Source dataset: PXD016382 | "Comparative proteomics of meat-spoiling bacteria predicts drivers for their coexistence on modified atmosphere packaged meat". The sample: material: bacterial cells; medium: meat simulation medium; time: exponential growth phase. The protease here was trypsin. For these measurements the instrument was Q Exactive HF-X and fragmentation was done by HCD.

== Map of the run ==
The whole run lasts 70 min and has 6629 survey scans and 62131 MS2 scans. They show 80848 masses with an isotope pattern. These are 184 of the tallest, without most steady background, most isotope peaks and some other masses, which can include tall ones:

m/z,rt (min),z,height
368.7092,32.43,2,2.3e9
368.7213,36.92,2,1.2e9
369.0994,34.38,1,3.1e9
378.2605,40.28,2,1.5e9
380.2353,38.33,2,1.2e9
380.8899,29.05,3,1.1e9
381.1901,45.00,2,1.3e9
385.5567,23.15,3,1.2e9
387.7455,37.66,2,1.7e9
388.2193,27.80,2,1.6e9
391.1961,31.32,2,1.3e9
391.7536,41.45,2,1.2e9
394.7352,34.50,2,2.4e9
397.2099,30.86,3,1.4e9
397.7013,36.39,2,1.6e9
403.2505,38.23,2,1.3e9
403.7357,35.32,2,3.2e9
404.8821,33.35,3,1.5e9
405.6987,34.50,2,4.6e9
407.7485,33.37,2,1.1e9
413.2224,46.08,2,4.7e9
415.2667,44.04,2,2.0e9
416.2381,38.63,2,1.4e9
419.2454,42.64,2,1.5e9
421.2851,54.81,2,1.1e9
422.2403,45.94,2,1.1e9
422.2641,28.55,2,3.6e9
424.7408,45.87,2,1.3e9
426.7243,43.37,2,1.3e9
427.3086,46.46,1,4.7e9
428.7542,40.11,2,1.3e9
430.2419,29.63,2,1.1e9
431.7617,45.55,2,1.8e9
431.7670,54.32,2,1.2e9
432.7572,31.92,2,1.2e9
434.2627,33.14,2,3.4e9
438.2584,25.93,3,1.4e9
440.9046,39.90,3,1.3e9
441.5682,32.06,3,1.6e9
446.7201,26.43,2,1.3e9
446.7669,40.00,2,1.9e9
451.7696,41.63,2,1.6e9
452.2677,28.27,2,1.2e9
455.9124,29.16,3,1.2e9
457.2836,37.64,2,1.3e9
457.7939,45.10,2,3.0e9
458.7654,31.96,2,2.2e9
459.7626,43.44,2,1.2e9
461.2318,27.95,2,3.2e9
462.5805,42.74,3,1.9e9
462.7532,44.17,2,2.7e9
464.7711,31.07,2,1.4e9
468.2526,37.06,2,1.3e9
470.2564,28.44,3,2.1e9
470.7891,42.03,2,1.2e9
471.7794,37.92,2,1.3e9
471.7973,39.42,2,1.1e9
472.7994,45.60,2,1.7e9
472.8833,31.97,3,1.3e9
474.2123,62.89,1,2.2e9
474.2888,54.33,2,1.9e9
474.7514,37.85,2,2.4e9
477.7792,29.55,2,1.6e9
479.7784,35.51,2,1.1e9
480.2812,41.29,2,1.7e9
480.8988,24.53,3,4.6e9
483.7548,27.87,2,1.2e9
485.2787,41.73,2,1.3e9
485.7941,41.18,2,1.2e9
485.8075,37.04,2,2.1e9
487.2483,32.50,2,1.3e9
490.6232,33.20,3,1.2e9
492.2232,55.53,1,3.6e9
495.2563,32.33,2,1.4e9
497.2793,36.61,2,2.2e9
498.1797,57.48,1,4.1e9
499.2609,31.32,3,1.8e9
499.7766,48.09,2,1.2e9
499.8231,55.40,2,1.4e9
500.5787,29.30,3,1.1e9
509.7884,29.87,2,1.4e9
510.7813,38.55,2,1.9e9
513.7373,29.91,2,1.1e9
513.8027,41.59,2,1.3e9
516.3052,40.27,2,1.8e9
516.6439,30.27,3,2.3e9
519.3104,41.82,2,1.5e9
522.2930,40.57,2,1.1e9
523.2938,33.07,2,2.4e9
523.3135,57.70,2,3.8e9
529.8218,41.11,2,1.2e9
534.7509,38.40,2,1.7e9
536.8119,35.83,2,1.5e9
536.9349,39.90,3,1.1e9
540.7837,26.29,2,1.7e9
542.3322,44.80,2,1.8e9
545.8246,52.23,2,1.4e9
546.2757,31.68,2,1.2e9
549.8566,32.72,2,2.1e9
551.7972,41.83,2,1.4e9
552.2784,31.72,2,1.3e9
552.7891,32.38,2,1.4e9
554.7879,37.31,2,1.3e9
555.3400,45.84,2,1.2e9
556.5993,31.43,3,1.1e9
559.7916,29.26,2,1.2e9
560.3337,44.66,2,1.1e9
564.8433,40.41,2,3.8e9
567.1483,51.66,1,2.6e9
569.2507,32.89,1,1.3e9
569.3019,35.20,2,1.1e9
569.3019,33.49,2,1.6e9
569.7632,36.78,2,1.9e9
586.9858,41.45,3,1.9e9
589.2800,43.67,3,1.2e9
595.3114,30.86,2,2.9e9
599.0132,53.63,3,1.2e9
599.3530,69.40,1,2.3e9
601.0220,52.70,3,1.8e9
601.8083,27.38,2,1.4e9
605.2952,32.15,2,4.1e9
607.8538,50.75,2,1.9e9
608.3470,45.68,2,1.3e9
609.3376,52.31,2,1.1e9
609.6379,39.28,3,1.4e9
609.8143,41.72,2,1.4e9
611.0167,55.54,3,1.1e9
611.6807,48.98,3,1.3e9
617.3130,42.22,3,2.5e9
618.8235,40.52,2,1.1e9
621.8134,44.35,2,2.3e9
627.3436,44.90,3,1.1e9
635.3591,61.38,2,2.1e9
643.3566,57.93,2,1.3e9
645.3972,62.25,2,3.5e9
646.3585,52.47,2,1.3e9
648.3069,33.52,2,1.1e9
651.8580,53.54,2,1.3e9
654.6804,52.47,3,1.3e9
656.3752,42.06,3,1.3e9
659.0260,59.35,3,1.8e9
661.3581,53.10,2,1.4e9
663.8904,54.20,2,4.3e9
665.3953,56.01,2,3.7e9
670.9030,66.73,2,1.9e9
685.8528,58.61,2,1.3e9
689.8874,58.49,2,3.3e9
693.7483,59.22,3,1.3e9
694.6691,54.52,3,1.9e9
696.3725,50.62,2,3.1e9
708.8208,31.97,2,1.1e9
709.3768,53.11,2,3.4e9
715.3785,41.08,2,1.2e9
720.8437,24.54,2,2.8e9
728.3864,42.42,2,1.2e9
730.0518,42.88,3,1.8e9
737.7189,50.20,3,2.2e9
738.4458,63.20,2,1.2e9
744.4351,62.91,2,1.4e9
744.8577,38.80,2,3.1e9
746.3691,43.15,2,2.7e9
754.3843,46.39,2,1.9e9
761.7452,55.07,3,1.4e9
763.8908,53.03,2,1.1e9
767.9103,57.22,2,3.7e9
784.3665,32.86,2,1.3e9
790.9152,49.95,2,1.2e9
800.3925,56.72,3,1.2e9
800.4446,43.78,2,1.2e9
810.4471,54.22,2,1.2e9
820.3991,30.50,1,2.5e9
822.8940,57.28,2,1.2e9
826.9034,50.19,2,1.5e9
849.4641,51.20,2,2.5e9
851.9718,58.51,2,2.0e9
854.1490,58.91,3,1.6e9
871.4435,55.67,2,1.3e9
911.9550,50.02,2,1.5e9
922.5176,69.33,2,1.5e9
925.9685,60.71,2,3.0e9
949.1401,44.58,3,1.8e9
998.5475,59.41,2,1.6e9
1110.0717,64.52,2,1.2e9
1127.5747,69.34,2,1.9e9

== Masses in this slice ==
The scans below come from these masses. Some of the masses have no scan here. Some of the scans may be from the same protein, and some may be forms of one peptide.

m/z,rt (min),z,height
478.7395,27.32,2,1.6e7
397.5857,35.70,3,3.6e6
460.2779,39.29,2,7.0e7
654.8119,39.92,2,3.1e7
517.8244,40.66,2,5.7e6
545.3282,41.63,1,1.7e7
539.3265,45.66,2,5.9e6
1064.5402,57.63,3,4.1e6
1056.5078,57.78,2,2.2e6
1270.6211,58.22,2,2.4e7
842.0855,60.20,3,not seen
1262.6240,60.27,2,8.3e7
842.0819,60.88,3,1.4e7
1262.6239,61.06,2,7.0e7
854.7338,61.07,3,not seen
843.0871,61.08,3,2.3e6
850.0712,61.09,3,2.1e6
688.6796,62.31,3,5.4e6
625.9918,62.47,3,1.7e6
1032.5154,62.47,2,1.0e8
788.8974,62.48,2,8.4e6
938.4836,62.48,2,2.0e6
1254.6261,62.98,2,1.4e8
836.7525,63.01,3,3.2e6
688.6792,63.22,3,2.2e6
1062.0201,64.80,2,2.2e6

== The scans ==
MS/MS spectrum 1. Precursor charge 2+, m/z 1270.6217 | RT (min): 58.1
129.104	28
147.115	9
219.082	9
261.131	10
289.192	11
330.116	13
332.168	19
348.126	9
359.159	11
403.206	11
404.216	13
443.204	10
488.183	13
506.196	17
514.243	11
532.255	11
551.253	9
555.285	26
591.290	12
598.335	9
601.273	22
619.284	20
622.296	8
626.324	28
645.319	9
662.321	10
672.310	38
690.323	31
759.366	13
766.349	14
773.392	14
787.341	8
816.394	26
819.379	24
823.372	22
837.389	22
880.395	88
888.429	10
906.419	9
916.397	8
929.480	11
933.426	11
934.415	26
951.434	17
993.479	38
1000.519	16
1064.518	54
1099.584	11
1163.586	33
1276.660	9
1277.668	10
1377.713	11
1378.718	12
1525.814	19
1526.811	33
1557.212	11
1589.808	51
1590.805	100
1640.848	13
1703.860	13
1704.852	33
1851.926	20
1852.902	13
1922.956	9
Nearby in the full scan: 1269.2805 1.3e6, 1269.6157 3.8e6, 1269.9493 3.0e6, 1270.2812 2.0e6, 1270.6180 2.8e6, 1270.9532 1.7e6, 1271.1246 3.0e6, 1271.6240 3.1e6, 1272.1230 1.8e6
Peptide: GTEAM[+15.9949]LAFNPDTIVALGGGSAM[+15.9949]DAAK
Assignment confidence: firm
Assigned peaks:
129.104  y1-H2O
147.115  y1
219.082  int AM[+15.9949]
261.131  int M[+15.9949]L
289.192  y3
330.116  int EAM[+15.9949]-H2O
332.168  int AM[+15.9949]L
348.126  int EAM[+15.9949]
359.159  b4
403.206  int AM[+15.9949]LA
404.216  y4
488.183  b5-H2O
506.196  b5
551.253  y5
555.285  b6-CH4SO
591.290  a6
601.273  b6-H2O
619.284  b6
622.296  y6
626.324  b7-CH4SO
662.321  a7
672.310  b7-H2O
690.323  b7
766.349  y8
773.392  b8-CH4SO
816.394  y10-CH4SO
819.379  b8-H2O
823.372  y9
837.389  b8
880.395  y10
929.480  y11-CH4SO
933.426  b9-H2O
934.415  b9-NH3
951.434  b9
993.479  y11
1000.519  y12-CH4SO
1064.518  y12
1099.584  y13-CH4SO
1163.586  y13
1276.660  y14
1277.668  y14 M+1
1377.713  y15
1378.718  y15 M+1
1589.808  y17
1703.860  y18

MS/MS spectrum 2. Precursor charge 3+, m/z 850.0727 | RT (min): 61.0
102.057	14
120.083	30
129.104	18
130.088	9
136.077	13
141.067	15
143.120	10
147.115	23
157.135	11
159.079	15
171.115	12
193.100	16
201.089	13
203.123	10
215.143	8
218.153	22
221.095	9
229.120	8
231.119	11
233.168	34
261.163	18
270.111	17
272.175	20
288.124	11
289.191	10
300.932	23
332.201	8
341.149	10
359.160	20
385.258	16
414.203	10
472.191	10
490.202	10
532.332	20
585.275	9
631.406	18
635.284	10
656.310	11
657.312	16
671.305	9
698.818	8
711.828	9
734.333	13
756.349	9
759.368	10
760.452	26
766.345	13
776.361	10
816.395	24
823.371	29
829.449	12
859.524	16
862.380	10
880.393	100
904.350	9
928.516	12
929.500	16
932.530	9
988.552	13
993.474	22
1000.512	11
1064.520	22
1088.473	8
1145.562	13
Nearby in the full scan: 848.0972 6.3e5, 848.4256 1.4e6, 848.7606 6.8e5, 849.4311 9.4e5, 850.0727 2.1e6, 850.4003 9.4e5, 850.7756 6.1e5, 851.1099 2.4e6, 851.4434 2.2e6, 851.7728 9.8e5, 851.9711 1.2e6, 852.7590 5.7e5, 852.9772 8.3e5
Peptide: GTEAMLAFNPDTIVALGGGSAM[+15.9949]DAAK with an aluminium ion in place of three protons (+23.958 Da); the site is not settled
Assignment confidence: tentative
Assigned peaks:
102.057  imm E
120.083  imm F
129.104  y1-H2O
130.088  y1-NH3
141.067  b2-H2O
143.120  int VA-CO
147.115  y1
159.079  b2
171.115  int VA
201.089  int EA
215.143  int TI
218.153  y2
270.111  b3-H2O
288.124  b3
289.191  y3
332.201  int LAF
341.149  b4-H2O
359.160  b4
472.191  b5-H2O
490.202  b5
585.275  b6-H2O
656.310  b7-H2O
759.368  y9-CH4SO
766.345  y8
816.395  y10-CH4SO
823.371  y9
862.380  y10-H2O
880.393  y10
993.474  y11
1000.512  y12-CH4SO
1064.520  y12
1145.562  y13-H2O

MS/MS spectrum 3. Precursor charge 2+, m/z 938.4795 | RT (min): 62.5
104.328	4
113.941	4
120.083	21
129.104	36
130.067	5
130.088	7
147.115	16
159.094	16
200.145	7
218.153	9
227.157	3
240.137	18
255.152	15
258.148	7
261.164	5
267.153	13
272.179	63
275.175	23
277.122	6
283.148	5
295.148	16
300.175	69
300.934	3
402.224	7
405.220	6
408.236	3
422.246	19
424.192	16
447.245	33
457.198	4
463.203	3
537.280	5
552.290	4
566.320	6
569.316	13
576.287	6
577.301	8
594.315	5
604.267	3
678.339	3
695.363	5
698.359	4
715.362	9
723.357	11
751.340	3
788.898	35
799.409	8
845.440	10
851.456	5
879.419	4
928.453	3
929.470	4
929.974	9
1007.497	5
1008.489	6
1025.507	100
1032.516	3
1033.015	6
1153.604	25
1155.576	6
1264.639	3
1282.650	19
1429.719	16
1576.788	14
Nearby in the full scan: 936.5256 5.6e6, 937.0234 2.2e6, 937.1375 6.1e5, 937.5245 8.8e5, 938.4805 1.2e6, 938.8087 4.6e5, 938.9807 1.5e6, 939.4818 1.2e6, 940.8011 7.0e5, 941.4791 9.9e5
Peptide: WLFFEKPETEFFGAK
Assignment confidence: firm
Assigned peaks:
120.083  imm F
129.104  y1-H2O
130.088  y1-NH3
147.115  y1
159.094  imm W
218.153  y2
258.148  y3-NH3
261.164  int LF
267.153  int FF-CO
272.179  a2
275.175  y3
277.122  int FE
295.148  int FF
300.175  b2
405.220  y4-NH3
408.236  int LFF
422.246  y4
424.192  int FFE
447.245  b3
457.198  int PETE
537.280  int LFFE
552.290  y5-NH3
566.320  a4
569.316  y5
577.301  y10²⁺
594.315  b4
604.267  int PETEF
695.363  a5
698.359  y6
715.362  y12²⁺
723.357  b5
751.340  int PETEFF
788.898  y13²⁺
799.409  y7
845.440  y14²⁺
851.456  b6
928.453  y8
929.470  p-H2O²⁺
929.974  p-NH3²⁺
1007.497  y9-H2O
1008.489  y9-NH3
1025.507  y9
1153.604  y10
1264.639  y11-H2O
1282.650  y11
1429.719  y12
1576.788  y13

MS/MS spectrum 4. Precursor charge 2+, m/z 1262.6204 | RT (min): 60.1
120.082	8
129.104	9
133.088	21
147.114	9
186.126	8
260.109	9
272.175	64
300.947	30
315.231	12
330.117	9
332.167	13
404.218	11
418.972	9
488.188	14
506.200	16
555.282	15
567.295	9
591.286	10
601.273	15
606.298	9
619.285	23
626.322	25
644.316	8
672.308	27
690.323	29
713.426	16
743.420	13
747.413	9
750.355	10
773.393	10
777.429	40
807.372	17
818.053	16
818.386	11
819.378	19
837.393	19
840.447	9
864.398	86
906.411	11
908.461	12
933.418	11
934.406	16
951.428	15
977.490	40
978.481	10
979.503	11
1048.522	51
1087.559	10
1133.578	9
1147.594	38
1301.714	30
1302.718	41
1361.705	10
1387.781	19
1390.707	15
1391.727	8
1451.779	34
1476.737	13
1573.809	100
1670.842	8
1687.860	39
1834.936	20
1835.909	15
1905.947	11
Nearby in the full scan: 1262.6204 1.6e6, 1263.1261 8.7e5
Compared with scan 1, this peptide measures about 16.00 Da lighter. Shared peaks include that scan's b5, b6, b7, b8, b9, y1 and y4. Shifted by that mass: scan 1's y6 to 606.298, y8 to 750.355, y9 to 807.372, y10 to 864.398, y11 to 977.490.
Peptide: GTEAM[+15.9949]LAFNPDTIVALGGGSAMDAAK
Assignment confidence: firm
Assigned peaks:
120.082  imm F
129.104  y1-H2O
147.114  y1
332.167  int AM[+15.9949]L
404.218  y4
488.188  b5-H2O
506.200  b5
555.282  b6-CH4SO
591.286  a6
601.273  b6-H2O
606.298  y6
619.285  b6
626.322  b7-CH4SO
672.308  b7-H2O
690.323  b7
750.355  y8
773.393  b8-CH4SO
807.372  y9
819.378  b8-H2O
837.393  b8
864.398  y10
933.418  b9-H2O
934.406  b9-NH3
951.428  b9
977.490  y11
1048.522  y12
1147.594  y13
1361.705  y15
1476.737  y16
1573.809  y17
1670.842  y18-NH3
1687.860  y18
1834.936  y19
1905.947  y20

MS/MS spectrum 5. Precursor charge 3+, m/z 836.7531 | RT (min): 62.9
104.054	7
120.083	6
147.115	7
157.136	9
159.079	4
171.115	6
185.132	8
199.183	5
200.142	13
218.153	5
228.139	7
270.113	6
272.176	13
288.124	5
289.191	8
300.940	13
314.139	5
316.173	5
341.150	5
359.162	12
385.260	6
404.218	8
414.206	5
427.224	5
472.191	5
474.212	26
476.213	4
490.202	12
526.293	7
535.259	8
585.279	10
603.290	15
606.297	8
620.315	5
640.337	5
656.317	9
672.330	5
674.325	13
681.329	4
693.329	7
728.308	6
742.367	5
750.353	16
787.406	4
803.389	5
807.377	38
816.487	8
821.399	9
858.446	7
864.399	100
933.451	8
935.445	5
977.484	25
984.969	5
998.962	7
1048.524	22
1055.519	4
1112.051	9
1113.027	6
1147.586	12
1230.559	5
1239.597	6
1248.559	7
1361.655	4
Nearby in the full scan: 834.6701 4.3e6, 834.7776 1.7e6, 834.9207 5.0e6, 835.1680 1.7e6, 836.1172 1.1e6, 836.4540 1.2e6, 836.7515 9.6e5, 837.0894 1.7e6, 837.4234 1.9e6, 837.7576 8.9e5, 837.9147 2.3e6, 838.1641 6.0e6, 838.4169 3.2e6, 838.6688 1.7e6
Compared with scan 4, this peptide measures about 15.99 Da lighter. Recurring here: that scan's y4, y6, y8, y9, y10, y11, y12 and y13. Moved by the same mass: that scan's b5 to 490.202, b6 to 603.290, b7 to 674.325, b8 to 821.399, b9 to 935.445.
Peptide: GTEAMLAFNPDTIVALGGGSAMDAAK
Assignment confidence: firm
Assigned peaks:
104.054  imm M
120.083  imm F
147.115  y1
157.136  int LA-CO
159.079  b2
171.115  int VA
185.132  int LA
200.142  y2-H2O
218.153  y2
228.139  int LGG
270.113  b3-H2O
288.124  b3
289.191  y3
314.139  int PDT
316.173  int AML
341.150  b4-H2O
359.162  b4
404.218  y4
427.224  int PDTI
472.191  b5-H2O
490.202  b5
526.293  int PDTIV
535.259  y5
585.279  b6-H2O
603.290  b6
606.297  y6
656.317  b7-H2O
674.325  b7
693.329  y7
750.353  y8
787.406  y17²⁺
803.389  b8-H2O
807.377  y9
821.399  b8
864.399  y10
935.445  b9
977.484  y11
1048.524  y12
1147.586  y13
1230.559  b12-H2O
1248.559  b12
1361.655  b13

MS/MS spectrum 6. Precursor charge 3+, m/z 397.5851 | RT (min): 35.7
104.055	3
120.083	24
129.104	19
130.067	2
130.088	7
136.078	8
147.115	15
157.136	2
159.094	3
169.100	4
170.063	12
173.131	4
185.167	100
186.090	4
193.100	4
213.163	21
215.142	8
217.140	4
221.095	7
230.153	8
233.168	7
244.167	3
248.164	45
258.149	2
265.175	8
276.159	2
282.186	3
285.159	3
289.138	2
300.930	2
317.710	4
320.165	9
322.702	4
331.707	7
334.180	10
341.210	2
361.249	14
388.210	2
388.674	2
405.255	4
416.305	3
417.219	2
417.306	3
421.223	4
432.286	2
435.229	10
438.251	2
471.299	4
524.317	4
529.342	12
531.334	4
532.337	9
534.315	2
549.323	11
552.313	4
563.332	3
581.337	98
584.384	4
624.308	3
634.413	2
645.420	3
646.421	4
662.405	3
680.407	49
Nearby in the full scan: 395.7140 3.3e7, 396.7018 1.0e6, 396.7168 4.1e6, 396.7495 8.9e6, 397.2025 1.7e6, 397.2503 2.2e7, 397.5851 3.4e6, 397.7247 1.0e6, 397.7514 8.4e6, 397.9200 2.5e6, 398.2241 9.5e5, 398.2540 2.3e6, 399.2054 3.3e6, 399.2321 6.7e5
Peptide: RTYKIPALTK
Assignment confidence: firm
Assigned peaks:
129.104  y1-H2O
130.088  y1-NH3
136.078  imm Y
147.115  y1
230.153  y2-H2O
248.164  y2
265.175  y5²⁺
282.186  int IPA
322.702  b5-H2O²⁺
331.707  b5²⁺
361.249  y3
405.255  int YKI
421.223  b3
432.286  y4
529.342  y5
549.323  b4
634.413  a5
662.405  b5

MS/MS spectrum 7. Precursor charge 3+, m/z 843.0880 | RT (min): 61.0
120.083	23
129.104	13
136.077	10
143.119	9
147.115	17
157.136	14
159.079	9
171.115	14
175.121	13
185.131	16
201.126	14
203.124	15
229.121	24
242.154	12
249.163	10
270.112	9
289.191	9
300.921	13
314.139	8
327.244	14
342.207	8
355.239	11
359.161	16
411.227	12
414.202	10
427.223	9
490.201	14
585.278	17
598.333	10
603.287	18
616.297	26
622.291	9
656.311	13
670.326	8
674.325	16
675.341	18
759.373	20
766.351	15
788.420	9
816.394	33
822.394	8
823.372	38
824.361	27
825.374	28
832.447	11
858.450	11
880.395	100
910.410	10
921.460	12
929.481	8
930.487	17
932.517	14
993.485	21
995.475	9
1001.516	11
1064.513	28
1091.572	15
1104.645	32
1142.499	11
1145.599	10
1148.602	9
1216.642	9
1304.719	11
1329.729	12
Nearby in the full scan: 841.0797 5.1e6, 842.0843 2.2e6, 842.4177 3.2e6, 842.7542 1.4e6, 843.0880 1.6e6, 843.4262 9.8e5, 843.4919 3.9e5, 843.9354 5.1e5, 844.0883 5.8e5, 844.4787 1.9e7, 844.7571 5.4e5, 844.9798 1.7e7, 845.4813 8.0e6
Peptide: GTEAMLAFNPDTIVALGGGSAM[+15.9949]DAAK isolated at M+3
Assignment confidence: good
Assigned peaks:
120.083  imm F
129.104  y1-H2O
147.115  y1
159.079  b2
201.126  y2-NH3
242.154  int ALG
270.112  b3-H2O
289.191  y3
314.139  int PDT
359.161  b4
427.223  int PDTI
490.201  b5
585.278  b6-H2O
603.287  b6
622.291  y6
656.311  b7-H2O
674.325  b7
759.373  y9-CH4SO
766.351  y8
816.394  y10-CH4SO
823.372  y9
880.395  y10
929.481  y11-CH4SO
930.487  y11-CH4SO M+1
993.485  y11
1064.513  y12

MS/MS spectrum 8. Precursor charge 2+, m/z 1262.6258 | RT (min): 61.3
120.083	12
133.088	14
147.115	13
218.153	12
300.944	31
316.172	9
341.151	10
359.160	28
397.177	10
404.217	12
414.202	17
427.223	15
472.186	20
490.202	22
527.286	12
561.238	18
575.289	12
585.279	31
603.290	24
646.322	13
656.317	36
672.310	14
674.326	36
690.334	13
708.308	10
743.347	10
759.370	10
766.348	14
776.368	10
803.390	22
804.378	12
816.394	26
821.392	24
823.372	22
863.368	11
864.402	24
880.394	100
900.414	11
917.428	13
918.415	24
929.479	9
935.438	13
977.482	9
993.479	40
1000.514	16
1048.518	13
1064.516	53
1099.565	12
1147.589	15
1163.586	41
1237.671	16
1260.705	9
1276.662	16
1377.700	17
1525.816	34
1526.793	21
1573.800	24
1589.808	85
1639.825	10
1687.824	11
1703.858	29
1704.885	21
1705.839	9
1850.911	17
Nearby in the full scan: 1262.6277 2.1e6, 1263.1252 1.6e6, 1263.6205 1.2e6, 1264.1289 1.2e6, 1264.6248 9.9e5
Against scan 1, the neutral mass is about 15.99 Da lighter. The peaks in common include that scan's y9, y10, y11, y12, y13, y14, y17 and y18. Moved by the same mass: scan 1's b5 to 490.202, b6 to 603.290, b7 to 674.326, b8 to 821.392, b9 to 935.438.
Peptide: GTEAMLAFNPDTIVALGGGSAM[+15.9949]DAAK
Assignment confidence: firm
Assigned peaks:
120.083  imm F
147.115  y1
218.153  y2
316.172  int AML
341.151  b4-H2O
359.160  b4
404.217  y4
427.223  int PDTI
472.186  b5-H2O
490.202  b5
575.289  a6
585.279  b6-H2O
603.290  b6
656.317  b7-H2O
674.326  b7
759.370  y9-CH4SO
766.348  y8
803.390  b8-H2O
816.394  y10-CH4SO
821.392  b8
823.372  y9
863.368  y10-NH3
880.394  y10
917.428  b9-H2O
918.415  b9-NH3
929.479  y11-CH4SO
935.438  b9
993.479  y11
1000.514  y12-CH4SO
1064.516  y12
1163.586  y13
1276.662  y14
1589.808  y17
1703.858  y18
1850.911  y19

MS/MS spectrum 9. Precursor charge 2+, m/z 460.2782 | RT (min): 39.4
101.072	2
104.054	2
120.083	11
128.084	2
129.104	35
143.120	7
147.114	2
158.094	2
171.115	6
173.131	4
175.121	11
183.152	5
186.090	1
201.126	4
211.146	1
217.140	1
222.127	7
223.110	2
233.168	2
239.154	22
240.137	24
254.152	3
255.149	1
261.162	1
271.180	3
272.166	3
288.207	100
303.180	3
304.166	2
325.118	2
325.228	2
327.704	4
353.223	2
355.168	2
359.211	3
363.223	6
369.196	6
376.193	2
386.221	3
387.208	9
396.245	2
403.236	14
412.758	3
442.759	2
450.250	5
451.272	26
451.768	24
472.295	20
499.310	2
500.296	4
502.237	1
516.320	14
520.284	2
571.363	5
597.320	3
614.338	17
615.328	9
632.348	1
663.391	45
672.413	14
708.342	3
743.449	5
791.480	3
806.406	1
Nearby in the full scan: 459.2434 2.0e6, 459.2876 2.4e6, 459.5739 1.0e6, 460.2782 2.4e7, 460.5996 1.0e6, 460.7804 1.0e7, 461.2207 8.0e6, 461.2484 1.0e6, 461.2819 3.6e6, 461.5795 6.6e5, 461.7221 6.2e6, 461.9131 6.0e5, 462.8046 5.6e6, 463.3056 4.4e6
Peptide: QKFLDIR
Assignment confidence: firm
Assigned peaks:
101.072  a1
120.083  imm F
158.094  y1-NH3
175.121  y1
233.168  int FL-CO
239.154  b2-H2O
240.137  b2-NH3
261.162  int FL
271.180  y2-NH3
288.207  y2
376.193  int FLD
386.221  b3-H2O
387.208  b3-NH3
396.245  y6²⁺
403.236  y3
451.272  p-H2O²⁺
451.768  p-NH3²⁺
499.310  b4-H2O
500.296  b4-NH3
516.320  y4
614.338  b5-H2O
615.328  b5-NH3
632.348  b5
663.391  y5
791.480  y6

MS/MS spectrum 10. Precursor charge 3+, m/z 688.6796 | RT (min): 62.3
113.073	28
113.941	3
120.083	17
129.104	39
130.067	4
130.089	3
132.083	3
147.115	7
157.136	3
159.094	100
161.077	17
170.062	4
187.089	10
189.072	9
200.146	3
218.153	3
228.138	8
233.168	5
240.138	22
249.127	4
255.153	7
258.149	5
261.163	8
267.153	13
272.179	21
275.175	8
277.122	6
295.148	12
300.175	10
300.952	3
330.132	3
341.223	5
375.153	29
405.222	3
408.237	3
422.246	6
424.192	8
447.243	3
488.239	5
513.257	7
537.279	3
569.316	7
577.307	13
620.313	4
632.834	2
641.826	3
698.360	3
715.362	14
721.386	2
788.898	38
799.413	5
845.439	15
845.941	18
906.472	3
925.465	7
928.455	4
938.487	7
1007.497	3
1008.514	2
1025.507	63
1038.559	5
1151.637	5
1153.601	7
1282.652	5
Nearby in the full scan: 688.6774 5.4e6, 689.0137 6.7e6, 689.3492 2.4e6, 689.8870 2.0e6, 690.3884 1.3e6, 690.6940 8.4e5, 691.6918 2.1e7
Compared with scan 3, this peptide measures about 188.07 Da heavier. The peaks in common include that scan's y8, y9, y10, y10²⁺, y11, y12²⁺, y13²⁺ and y14²⁺. Shifted by that mass: scan 3's b2 to 488.239 (b4 here).
Peptide: GMWLFFEKPETEFFGAK
Assignment confidence: firm
Assigned peaks:
120.083  imm F
129.104  y1-H2O
130.089  y1-NH3
147.115  y1
159.094  imm W
161.077  a2
189.072  b2
218.153  y2
233.168  int LF-CO
249.127  int FE-CO
258.149  y3-NH3
261.163  int LF
267.153  int FF-CO
272.179  int WL-CO
275.175  y3
277.122  int FE
295.148  int FF
300.175  int WL
375.153  b3
405.222  y4-NH3
422.246  y4
424.192  int FFE
447.243  int WLF
488.239  b4
513.257  y9²⁺
537.279  int LFFE
569.316  y5
577.307  y10²⁺
641.826  y11²⁺
698.360  y6
715.362  y12²⁺
788.898  y13²⁺
799.413  y7
845.439  y14²⁺
845.941  y14²⁺ M+1
928.455  y8
938.487  y15²⁺
1007.497  y9-H2O
1025.507  y9
1153.601  y10
1282.652  y11

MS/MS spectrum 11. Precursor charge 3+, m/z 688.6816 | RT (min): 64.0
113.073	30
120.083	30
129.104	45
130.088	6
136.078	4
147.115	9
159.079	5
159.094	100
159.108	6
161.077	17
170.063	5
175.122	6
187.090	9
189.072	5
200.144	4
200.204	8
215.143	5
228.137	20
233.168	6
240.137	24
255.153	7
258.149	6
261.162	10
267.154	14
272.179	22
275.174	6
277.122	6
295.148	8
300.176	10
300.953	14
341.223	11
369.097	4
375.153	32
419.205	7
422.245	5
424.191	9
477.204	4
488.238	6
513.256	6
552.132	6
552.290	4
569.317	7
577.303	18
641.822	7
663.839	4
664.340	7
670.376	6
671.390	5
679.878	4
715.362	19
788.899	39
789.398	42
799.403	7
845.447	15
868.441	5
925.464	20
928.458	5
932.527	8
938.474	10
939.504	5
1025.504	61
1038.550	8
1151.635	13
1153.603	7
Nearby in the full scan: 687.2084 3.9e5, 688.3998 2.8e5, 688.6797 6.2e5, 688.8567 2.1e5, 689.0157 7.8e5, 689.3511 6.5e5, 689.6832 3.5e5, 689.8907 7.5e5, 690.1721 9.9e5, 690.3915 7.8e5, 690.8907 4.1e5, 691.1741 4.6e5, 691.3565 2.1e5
Same precursor as scan 10, but 2 min later. The peaks in common include that scan's y9²⁺, y10, y10²⁺, y11²⁺, y12²⁺, y13²⁺, y14²⁺ and y15²⁺.
Peptide: GMWLFFEKPETEFFGAK
Assignment confidence: firm
Assigned peaks:
120.083  imm F
129.104  y1-H2O
130.088  y1-NH3
147.115  y1
159.094  imm W
161.077  a2
189.072  b2
233.168  int LF-CO
258.149  y3-NH3
261.162  int LF
267.154  int FF-CO
272.179  int WL-CO
275.174  y3
277.122  int FE
295.148  int FF
300.176  int WL
375.153  b3
422.245  y4
424.191  int FFE
488.238  b4
513.256  y9²⁺
552.290  y5-NH3
569.317  y5
577.303  y10²⁺
641.822  y11²⁺
715.362  y12²⁺
788.899  y13²⁺
789.398  y13²⁺ M+1
799.403  y7
845.447  y14²⁺
928.458  y8
938.474  y15²⁺
1025.504  y9
1153.603  y10

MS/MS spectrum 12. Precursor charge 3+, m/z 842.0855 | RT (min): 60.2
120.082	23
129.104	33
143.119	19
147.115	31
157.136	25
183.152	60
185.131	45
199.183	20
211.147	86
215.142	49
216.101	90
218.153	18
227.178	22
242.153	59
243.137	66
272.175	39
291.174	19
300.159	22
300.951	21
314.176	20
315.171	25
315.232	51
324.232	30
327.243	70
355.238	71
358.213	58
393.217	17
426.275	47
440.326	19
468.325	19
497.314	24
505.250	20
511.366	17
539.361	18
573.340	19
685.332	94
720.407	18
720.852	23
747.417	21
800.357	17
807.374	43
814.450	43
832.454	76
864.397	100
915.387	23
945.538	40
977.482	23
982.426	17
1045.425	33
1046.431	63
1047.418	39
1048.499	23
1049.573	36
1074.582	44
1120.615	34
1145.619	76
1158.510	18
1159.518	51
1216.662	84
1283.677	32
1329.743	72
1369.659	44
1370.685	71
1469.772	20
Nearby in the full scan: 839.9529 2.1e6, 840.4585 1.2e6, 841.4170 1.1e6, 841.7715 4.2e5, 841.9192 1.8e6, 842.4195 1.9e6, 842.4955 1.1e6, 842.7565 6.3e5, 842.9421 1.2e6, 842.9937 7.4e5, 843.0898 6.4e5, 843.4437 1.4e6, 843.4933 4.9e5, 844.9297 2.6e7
Same neutral mass as scan 4, at another charge and at about the same time. The peaks in common include that scan's y1, y9, y10 and y11.
Peptide: GTEAM[+15.9949]LAFNPDTIVALGGGSAMDAAK
Assignment confidence: tentative
Assigned peaks:
120.082  imm F
129.104  y1-H2O
147.115  y1
218.153  y2
807.374  y9
864.397  y10
977.482  y11
Apparently also in the isolation window: LAGILAAELGEDVTLAK [z=2] - b2 185.131, b3 242.153, b4 355.238, b5 468.325, b6 539.361, y8 832.454, y9 945.538, y10 1074.582, y11 1145.619, y12 1216.662, y13 1329.743

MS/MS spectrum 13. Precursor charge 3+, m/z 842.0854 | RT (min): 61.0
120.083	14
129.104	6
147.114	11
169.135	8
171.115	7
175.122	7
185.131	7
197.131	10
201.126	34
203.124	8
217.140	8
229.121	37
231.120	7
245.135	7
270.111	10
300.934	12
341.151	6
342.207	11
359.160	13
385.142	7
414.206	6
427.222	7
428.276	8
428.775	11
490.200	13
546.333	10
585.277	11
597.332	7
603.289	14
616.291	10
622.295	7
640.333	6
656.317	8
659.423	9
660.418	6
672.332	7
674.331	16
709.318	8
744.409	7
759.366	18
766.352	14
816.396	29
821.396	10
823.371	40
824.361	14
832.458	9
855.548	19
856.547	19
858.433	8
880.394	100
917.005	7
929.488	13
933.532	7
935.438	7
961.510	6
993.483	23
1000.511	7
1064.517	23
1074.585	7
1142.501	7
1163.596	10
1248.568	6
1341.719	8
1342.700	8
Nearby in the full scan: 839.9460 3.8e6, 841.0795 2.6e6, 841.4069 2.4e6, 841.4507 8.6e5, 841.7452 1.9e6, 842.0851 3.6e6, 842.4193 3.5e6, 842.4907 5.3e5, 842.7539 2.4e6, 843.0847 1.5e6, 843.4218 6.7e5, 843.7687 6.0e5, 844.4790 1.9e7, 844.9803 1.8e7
The same neutral mass as scan 8, in a different charge state and at about the same time. Recurring here: that scan's b9, y1, y8, y9, y10, y11, y12 and y13.
Peptide: GTEAMLAFNPDTIVALGGGSAM[+15.9949]DAAK
Assignment confidence: firm
Assigned peaks:
120.083  imm F
129.104  y1-H2O
147.114  y1
171.115  int VA
185.131  int LA
201.126  y2-NH3
217.140  int ML-CO
245.135  int ML
270.111  b3-H2O
341.151  b4-H2O
359.160  b4
427.222  int PDTI
490.200  b5
585.277  b6-H2O
597.332  int PDTIVA
603.289  b6
622.295  y6
656.317  b7-H2O
674.331  b7
709.318  y7
766.352  y8
816.396  y10-CH4SO
821.396  b8
823.371  y9
880.394  y10
935.438  b9
993.483  y11
1064.517  y12
1163.596  y13
1248.568  b12

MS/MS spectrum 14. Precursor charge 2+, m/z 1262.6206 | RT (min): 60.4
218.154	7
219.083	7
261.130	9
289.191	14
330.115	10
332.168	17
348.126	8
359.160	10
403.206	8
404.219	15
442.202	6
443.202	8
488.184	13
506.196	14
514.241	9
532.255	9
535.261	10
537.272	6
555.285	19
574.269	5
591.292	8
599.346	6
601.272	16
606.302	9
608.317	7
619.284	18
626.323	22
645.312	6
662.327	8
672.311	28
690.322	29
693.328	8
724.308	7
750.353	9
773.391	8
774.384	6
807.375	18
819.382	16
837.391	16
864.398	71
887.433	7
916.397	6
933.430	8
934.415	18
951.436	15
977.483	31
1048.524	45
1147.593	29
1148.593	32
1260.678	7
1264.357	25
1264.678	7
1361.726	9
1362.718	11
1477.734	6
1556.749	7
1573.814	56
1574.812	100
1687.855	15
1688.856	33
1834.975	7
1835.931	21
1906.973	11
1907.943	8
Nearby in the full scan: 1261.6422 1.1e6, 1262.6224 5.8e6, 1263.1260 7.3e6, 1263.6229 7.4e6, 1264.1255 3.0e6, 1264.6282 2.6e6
Same precursor as scan 4 and at about the same time. The peaks in common include that scan's y9, y10, y11, y12, y13, y15, y17 and y18.
Peptide: GTEAM[+15.9949]LAFNPDTIVALGGGSAMDAAK
Assignment confidence: firm
Assigned peaks:
218.154  y2
219.083  int AM[+15.9949]
261.130  int M[+15.9949]L
289.191  y3
330.115  int EAM[+15.9949]-H2O
332.168  int AM[+15.9949]L
348.126  int EAM[+15.9949]
359.160  b4
403.206  int AM[+15.9949]LA
404.219  y4
442.202  b5-CH4SO
488.184  b5-H2O
506.196  b5
535.261  y5
555.285  b6-CH4SO
591.292  a6
601.272  b6-H2O
606.302  y6
619.284  b6
626.323  b7-CH4SO
662.327  a7
672.311  b7-H2O
690.322  b7
693.328  y7
750.353  y8
773.391  b8-CH4SO
807.375  y9
819.382  b8-H2O
837.391  b8
864.398  y10
887.433  b9-CH4SO
933.430  b9-H2O
934.415  b9-NH3
951.436  b9
977.483  y11
1048.524  y12
1147.593  y13
1148.593  y13 M+1
1260.678  y14
1361.726  y15
1362.718  y15 M+1
1573.814  y17
1574.812  y17 M+1
1687.855  y18

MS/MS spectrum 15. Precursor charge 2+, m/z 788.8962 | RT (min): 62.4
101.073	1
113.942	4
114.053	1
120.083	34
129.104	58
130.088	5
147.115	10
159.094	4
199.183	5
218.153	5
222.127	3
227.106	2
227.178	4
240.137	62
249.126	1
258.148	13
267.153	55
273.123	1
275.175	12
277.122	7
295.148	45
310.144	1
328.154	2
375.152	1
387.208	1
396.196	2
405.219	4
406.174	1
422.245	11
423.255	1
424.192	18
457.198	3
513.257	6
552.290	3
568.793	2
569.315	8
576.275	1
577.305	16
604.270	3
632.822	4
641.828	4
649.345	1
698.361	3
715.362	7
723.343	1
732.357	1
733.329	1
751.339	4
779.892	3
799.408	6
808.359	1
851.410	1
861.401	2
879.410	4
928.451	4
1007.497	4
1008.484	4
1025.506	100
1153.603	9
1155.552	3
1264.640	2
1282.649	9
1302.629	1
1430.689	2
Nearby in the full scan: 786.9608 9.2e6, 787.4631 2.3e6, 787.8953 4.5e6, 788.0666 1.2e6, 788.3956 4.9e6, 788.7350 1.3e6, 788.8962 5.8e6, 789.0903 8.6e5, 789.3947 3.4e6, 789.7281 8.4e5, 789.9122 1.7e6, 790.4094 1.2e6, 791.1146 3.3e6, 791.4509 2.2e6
Relative to scan 3, the neutral mass is about 299.17 Da lighter. Shared peaks include that scan's y6, y7, y8, y9, y10, y10²⁺, y11 and y12²⁺. Moved by the same mass: that scan's b4 to 295.148 (b2 here), b5 to 424.192 (b3 here), b6 to 552.290 (b4 here).
Peptide: FFEKPETEFFGAK
Assignment confidence: firm
Assigned peaks:
120.083  imm F
129.104  y1-H2O
130.088  y1-NH3
147.115  y1
218.153  y2
227.106  int PE
249.126  int FE-CO
258.148  y3-NH3
267.153  a2
275.175  y3
277.122  int FE
295.148  b2
310.144  int PET-H2O
328.154  int PET
396.196  a3
405.219  y4-NH3
422.245  y4
424.192  b3
457.198  int PETE
513.257  y9²⁺
552.290  b4
568.793  y10-NH3²⁺
569.315  y5
577.305  y10²⁺
604.270  int PETEF
632.822  y11-H2O²⁺
641.828  y11²⁺
649.345  b5
698.361  y6
715.362  y12²⁺
751.339  int PETEFF
779.892  p-H2O²⁺
799.408  y7
928.451  y8
1007.497  y9-H2O
1008.484  b8
1025.506  y9
1153.603  y10
1155.552  b9
1264.640  y11-H2O
1282.649  y11
1302.629  b10
1430.689  b12

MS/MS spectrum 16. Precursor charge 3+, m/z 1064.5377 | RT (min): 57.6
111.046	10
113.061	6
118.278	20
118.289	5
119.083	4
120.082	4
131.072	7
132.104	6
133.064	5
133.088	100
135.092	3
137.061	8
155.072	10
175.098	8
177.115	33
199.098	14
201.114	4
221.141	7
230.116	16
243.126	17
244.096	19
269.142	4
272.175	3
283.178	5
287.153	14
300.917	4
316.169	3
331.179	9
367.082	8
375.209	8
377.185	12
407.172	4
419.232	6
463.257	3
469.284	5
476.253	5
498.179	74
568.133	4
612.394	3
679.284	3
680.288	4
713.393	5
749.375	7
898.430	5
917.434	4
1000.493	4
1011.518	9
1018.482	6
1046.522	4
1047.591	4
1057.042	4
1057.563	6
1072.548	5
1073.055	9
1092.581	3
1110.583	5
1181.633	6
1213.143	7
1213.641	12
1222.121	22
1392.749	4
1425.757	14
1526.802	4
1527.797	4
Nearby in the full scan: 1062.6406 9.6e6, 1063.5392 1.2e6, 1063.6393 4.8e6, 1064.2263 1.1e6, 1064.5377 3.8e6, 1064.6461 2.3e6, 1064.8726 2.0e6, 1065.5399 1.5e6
Peptide: TQFVC[+57.0215]IPTTSGTGSEVTPFAVITD[-18.0106]SETHVK
Assignment confidence: speculative
Other contenders: TQFVC[+57.0215]IPTTSGTGSEVTPFAVIT[-18.0106]DSETHVK (speculative); TQFVC[+57.0215]IPTTSGTGSEVTPFAVITDSET[-18.0106]HVK (speculative); TQFVC[+57.0215]IPTTSGTGSEVTPFAVITDS[-18.0106]ETHVK (speculative)
Too few site-determining ions to place the modification firmly.
Assigned peaks under the best match:
120.082  imm F
230.116  b2
377.185  b3
476.253  b4
713.393  y13²⁺
749.375  b6
898.430  y8
1000.493  y19²⁺
1011.518  y9
1072.548  y21²⁺
1073.055  y21²⁺ M+1
1092.581  y10-H2O
1110.583  y10
1181.633  y11
1222.121  y24²⁺
1425.757  y13
1526.802  y14
1527.797  y14 M+1

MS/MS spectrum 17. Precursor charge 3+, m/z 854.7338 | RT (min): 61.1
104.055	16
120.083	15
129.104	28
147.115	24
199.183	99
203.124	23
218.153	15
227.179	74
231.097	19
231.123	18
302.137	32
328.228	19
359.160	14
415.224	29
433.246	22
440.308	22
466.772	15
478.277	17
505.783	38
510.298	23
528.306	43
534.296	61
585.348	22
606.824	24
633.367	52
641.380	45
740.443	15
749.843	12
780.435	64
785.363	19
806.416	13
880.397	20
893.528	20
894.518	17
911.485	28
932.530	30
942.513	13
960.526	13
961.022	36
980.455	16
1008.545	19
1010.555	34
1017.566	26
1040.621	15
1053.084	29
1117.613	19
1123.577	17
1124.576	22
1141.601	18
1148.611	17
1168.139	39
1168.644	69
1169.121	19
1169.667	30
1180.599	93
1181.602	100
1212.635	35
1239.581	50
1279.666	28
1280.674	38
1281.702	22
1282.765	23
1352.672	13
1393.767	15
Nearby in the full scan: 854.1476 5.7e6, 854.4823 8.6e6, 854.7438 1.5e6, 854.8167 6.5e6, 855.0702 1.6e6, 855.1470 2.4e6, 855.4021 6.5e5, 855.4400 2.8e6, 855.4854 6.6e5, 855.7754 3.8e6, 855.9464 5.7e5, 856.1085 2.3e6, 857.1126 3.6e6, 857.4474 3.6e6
Peptide: GTEAMLAFNPDTIVALGGGSAM[+15.9949]DAAK, carrying a calcium ion in place of two protons (+37.947 Da) at an undetermined site
Assignment confidence: tentative
Assigned peaks:
104.055  imm M
120.083  imm F
129.104  y1-H2O
147.115  y1
218.153  y2
359.160  b4
880.397  y10
980.455  y20²⁺

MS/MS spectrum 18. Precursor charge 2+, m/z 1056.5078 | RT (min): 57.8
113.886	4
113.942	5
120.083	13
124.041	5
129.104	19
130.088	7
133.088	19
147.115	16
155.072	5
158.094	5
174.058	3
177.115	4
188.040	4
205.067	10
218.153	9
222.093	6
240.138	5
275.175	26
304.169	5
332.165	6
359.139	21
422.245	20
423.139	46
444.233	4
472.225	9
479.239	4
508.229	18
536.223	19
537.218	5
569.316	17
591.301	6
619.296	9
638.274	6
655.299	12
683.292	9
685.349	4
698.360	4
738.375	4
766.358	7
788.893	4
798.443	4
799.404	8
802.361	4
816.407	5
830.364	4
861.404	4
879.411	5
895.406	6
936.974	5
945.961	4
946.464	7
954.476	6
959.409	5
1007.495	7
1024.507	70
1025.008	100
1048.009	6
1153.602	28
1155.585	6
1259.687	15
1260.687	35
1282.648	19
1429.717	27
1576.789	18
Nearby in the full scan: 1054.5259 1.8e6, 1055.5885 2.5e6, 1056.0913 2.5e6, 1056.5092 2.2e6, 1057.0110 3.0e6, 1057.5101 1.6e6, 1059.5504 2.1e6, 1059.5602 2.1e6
Relative to scan 11, this peptide measures about 47.98 Da heavier. The peaks in common include that scan's y1, y3, y4, y5, y7, y10 and y13²⁺. Moved by the same mass: scan 11's b3 to 423.139, b4 to 536.223.
Peptide: GM[+15.9949]W[+31.9898]LFFEKPETEFFGAK
Assignment confidence: good
Assigned peaks:
120.083  imm F
129.104  y1-H2O
130.088  y1-NH3
147.115  y1
205.067  b2
218.153  y2
275.175  y3
304.169  int W[+31.9898]L-CO
332.165  int W[+31.9898]L
359.139  b3-CH4SO
422.245  y4
423.139  b3
472.225  b4-CH4SO
508.229  a4
536.223  b4
569.316  y5
619.296  b5-CH4SO
655.299  a5
683.292  b5
698.360  y6
788.893  y13²⁺
799.404  y7
830.364  b6
895.406  b7-CH4SO
945.961  y15-NH3²⁺
946.464  y15-NH3²⁺ M+1
954.476  y15²⁺
959.409  b7
1007.495  y9-H2O
1024.507  p-CH4SO²⁺
1025.008  p-CH4SO²⁺ M+1
1153.602  y10
1282.648  y11
1429.717  y12
1576.789  y13

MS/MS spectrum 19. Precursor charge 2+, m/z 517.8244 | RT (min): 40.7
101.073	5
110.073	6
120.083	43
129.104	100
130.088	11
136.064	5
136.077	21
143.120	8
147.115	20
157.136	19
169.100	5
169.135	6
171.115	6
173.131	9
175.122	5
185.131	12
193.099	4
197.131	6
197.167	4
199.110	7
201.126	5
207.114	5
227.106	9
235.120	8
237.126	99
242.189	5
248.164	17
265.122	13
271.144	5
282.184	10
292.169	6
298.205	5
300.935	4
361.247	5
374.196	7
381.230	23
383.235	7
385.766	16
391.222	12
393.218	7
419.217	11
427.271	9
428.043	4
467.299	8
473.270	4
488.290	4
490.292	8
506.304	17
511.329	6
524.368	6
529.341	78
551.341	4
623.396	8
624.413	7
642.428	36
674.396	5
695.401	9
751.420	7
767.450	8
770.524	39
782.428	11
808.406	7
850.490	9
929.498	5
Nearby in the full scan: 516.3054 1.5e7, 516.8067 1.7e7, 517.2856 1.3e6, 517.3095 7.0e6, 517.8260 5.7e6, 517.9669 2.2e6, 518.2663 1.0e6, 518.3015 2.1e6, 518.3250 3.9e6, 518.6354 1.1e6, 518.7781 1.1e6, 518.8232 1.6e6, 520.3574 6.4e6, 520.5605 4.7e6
Compared with scan 6, the neutral mass is about 156.10 Da lighter. Recurring here: that scan's y1, y2, y3 and y5. Moved by the same mass: scan 6's b3 to 265.122 (b2 here), b4 to 393.218 (b3 here), b5 to 506.304 (b4 here).
Peptide: TYKIPALTK
Assignment confidence: firm
Assigned peaks:
129.104  y1-H2O
130.088  y1-NH3
136.077  imm Y
147.115  y1
157.136  int AL-CO
169.100  int PA
185.131  int AL
237.126  a2
242.189  int KI
248.164  y2
265.122  b2
282.184  int IPA
292.169  int YK
361.247  y3
383.235  int PALT
385.766  y7²⁺
393.218  b3
467.299  y8²⁺
488.290  b4-H2O
506.304  b4
511.329  y5-H2O
529.341  y5
624.413  y6-H2O
642.428  y6
674.396  b6
770.524  y7

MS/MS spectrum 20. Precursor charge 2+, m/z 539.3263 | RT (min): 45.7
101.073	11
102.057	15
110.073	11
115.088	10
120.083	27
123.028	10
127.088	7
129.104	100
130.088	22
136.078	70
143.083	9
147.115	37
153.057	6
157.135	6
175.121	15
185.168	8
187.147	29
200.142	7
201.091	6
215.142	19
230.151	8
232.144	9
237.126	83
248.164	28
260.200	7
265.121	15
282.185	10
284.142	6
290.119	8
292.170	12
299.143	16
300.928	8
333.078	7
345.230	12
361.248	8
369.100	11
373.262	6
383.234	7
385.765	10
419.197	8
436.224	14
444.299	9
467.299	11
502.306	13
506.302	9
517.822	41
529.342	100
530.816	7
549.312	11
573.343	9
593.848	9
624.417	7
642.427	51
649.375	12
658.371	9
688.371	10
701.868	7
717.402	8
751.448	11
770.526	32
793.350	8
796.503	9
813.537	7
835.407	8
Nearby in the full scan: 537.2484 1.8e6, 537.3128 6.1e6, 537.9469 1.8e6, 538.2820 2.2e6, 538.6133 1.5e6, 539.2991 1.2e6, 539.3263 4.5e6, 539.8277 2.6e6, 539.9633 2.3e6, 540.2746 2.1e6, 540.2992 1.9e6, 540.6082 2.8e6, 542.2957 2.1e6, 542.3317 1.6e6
Compared with scan 19, this peptide measures about 43.00 Da heavier. Shared peaks include that scan's y1, y2, y3, y5, y6, y7, y7²⁺ and y8²⁺. Shifted by that mass: scan 19's b3 to 436.224, b4 to 549.312, b6 to 717.402.
Peptide: [+43.0058]-TYKIPALTK
Assignment confidence: good
Assigned peaks:
129.104  y1-H2O
130.088  y1-NH3
136.078  imm Y
147.115  y1
230.151  y2-H2O
248.164  y2
282.185  int IPA
290.119  b2-H2O
361.248  y3
383.234  int PALT
385.765  y7²⁺
419.197  b3-NH3
436.224  b3
467.299  y8²⁺
502.306  int YKIP
529.342  y5
530.816  p-NH3²⁺
549.312  b4
624.417  y6-H2O
642.427  y6
717.402  b6
770.526  y7

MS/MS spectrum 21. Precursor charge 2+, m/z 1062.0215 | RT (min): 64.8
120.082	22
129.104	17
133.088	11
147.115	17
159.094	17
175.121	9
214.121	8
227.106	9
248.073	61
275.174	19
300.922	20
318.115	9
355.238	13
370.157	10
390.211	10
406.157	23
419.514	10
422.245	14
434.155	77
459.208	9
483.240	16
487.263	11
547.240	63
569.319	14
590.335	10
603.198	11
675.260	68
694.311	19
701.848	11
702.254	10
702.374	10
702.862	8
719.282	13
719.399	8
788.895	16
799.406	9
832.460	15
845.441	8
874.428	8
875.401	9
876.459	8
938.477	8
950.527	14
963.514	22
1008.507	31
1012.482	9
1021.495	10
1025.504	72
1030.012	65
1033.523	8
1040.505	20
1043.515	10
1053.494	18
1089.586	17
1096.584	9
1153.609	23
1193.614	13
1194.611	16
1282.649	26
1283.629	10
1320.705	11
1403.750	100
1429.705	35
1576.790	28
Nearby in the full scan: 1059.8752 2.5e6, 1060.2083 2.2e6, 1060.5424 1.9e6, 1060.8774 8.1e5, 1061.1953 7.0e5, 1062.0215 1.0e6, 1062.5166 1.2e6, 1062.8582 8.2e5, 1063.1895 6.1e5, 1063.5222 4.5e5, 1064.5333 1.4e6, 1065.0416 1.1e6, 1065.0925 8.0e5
Compared with scan 18, the neutral mass is about 11.03 Da heavier. Shared peaks include that scan's y3, y4, y5, y7, y10, y11, y13 and y13²⁺. Moved by the same mass: scan 18's b3 to 434.155, b4 to 547.240, b5 to 694.311.
Peptide: [+43.0058]-GM[+15.9949]WLFFEKPETEFFGAK
Assignment confidence: good
Assigned peaks:
120.082  imm F
129.104  y1-H2O
147.115  y1
159.094  imm W
227.106  int PE
248.073  b2
275.174  y3
370.157  b3-CH4SO
406.157  a3
422.245  y4
434.155  b3
483.240  b4-CH4SO
547.240  b4
569.319  y5
694.311  b5
788.895  y13²⁺
799.406  y7
845.441  y14²⁺
938.477  y15²⁺
1025.504  y9
1030.012  p-CH4SO²⁺
1053.494  p-NH3²⁺
1153.609  y10
1282.649  y11
1576.790  y13

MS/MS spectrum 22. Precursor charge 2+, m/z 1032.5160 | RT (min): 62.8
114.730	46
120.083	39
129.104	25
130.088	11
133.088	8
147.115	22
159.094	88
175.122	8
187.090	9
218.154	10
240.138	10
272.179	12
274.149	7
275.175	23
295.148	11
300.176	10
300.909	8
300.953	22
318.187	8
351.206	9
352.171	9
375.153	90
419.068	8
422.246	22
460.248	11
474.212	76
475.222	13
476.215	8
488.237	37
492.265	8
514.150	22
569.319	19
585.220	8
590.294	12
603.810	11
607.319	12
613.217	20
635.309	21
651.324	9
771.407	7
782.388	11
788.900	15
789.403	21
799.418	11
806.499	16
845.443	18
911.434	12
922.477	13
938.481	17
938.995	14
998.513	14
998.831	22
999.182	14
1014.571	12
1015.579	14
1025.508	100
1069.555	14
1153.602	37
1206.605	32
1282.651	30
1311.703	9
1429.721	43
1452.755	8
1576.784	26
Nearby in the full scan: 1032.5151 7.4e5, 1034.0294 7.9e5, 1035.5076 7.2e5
The same neutral mass as scan 10, at another charge. Shared peaks include scan 10's y4, y5, y9, y10, y11, y13²⁺, y14²⁺ and y15²⁺.
Peptide: GMWLFFEKPETEFFGAK
Assignment confidence: firm
Assigned peaks:
120.083  imm F
129.104  y1-H2O
130.088  y1-NH3
147.115  y1
159.094  imm W
218.154  y2
272.179  int WL-CO
275.175  y3
295.148  int FF
300.176  int WL
352.171  int FFG
375.153  b3
422.246  y4
460.248  a4
488.237  b4
569.319  y5
635.309  b5
782.388  b6
788.900  y13²⁺
789.403  y13²⁺ M+1
845.443  y14²⁺
938.481  y15²⁺
1025.508  y9
1153.602  y10
1282.651  y11
1429.721  y12
1576.784  y13

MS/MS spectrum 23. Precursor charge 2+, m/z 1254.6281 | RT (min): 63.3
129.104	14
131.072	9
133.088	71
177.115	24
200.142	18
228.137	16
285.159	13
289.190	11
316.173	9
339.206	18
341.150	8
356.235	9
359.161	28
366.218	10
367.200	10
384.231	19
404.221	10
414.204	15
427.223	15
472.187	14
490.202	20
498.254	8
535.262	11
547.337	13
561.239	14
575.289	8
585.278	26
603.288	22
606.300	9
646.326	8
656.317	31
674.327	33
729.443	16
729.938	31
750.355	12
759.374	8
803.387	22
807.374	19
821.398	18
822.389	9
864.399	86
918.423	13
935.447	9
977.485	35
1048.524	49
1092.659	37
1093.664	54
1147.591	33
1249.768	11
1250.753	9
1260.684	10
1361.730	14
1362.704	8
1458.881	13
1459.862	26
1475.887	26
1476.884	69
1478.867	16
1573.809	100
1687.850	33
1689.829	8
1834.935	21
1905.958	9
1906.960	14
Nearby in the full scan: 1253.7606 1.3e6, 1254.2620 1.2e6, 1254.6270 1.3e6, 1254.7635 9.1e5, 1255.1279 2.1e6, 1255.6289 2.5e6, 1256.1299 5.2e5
Same neutral mass as scan 5, at another charge and at about the same time. Shared peaks include that scan's y5, y6, y8, y9, y10, y11, y12 and y13.
Peptide: GTEAMLAFNPDTIVALGGGSAMDAAK
Assignment confidence: firm
Assigned peaks:
129.104  y1-H2O
200.142  y2-H2O
228.137  int LGG
285.159  int LGGG
289.190  y3
316.173  int AML
341.150  b4-H2O
359.161  b4
404.221  y4
427.223  int PDTI
490.202  b5
535.262  y5
575.289  a6
585.278  b6-H2O
603.288  b6
606.300  y6
656.317  b7-H2O
674.327  b7
750.355  y8
803.387  b8-H2O
807.374  y9
821.398  b8
864.399  y10
918.423  b9-NH3
935.447  b9
977.485  y11
1048.524  y12
1147.591  y13
1260.684  y14
1361.730  y15
1573.809  y17
1687.850  y18
1834.935  y19
1905.958  y20
1906.960  y20 M+1

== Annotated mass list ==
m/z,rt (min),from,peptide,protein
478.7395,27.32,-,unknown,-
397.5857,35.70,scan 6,RTYKIPALTK,adhE
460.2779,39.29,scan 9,QKFLDIR,adhE
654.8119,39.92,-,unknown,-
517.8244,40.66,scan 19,TYKIPALTK,adhE
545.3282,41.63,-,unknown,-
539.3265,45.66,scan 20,[+43.0058]-TYKIPALTK,adhE
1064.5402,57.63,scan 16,TQFVC[+57.0215]IPTTSGTGSEVTPFAVITD[-18.0106]SETHVK (only a guess),"adhE, if the peptide is right"
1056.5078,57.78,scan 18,GM[+15.9949]W[+31.9898]LFFEKPETEFFGAK,adhE
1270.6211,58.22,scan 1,GTEAM[+15.9949]LAFNPDTIVALGGGSAM[+15.9949]DAAK,adhE
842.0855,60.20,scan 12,GTEAM[+15.9949]LAFNPDTIVALGGGSAMDAAK (uncertain),"adhE, if the peptide is right"
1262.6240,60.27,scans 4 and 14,GTEAM[+15.9949]LAFNPDTIVALGGGSAMDAAK,adhE
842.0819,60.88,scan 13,GTEAMLAFNPDTIVALGGGSAM[+15.9949]DAAK,adhE
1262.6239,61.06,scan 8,GTEAMLAFNPDTIVALGGGSAM[+15.9949]DAAK,adhE
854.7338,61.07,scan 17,GTEAMLAFNPDTIVALGGGSAM[+15.9949]DAAK with a calcium ion in place of two protons (+37.947 Da) (unlocalised) (only a guess),"adhE, if the peptide is right"
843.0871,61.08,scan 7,GTEAMLAFNPDTIVALGGGSAM[+15.9949]DAAK isolated at M+3,adhE
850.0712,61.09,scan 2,"GTEAMLAFNPDTIVALGGGSAM[+15.9949]DAAK plus an aluminium ion in place of three protons (+23.958 Da), site not determined (only a guess)","adhE, if the peptide is right"
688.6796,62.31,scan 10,GMWLFFEKPETEFFGAK,adhE
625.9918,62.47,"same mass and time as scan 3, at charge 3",WLFFEKPETEFFGAK,adhE
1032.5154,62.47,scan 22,GMWLFFEKPETEFFGAK,adhE
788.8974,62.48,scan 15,FFEKPETEFFGAK,adhE
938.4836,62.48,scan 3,WLFFEKPETEFFGAK,adhE
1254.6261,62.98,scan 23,GTEAMLAFNPDTIVALGGGSAMDAAK,adhE
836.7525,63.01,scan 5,GTEAMLAFNPDTIVALGGGSAMDAAK,adhE
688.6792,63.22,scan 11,GMWLFFEKPETEFFGAK,adhE
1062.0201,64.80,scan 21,[+43.0058]-GM[+15.9949]WLFFEKPETEFFGAK,adhE

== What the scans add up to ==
- Scans 1, 3, 4, 5, 6, 7, 8, 9, 10, 11, 13, 14, 15, 18, 19, 20, 21, 22 and 23: 7 peptides of Aldehyde-alcohol dehydrogenase (adhE, A0AAW9JXB7). These scans cover residues 538-587 and 589-598 of its 869 residues. Scans 2, 12, 16 and 17 may belong here too.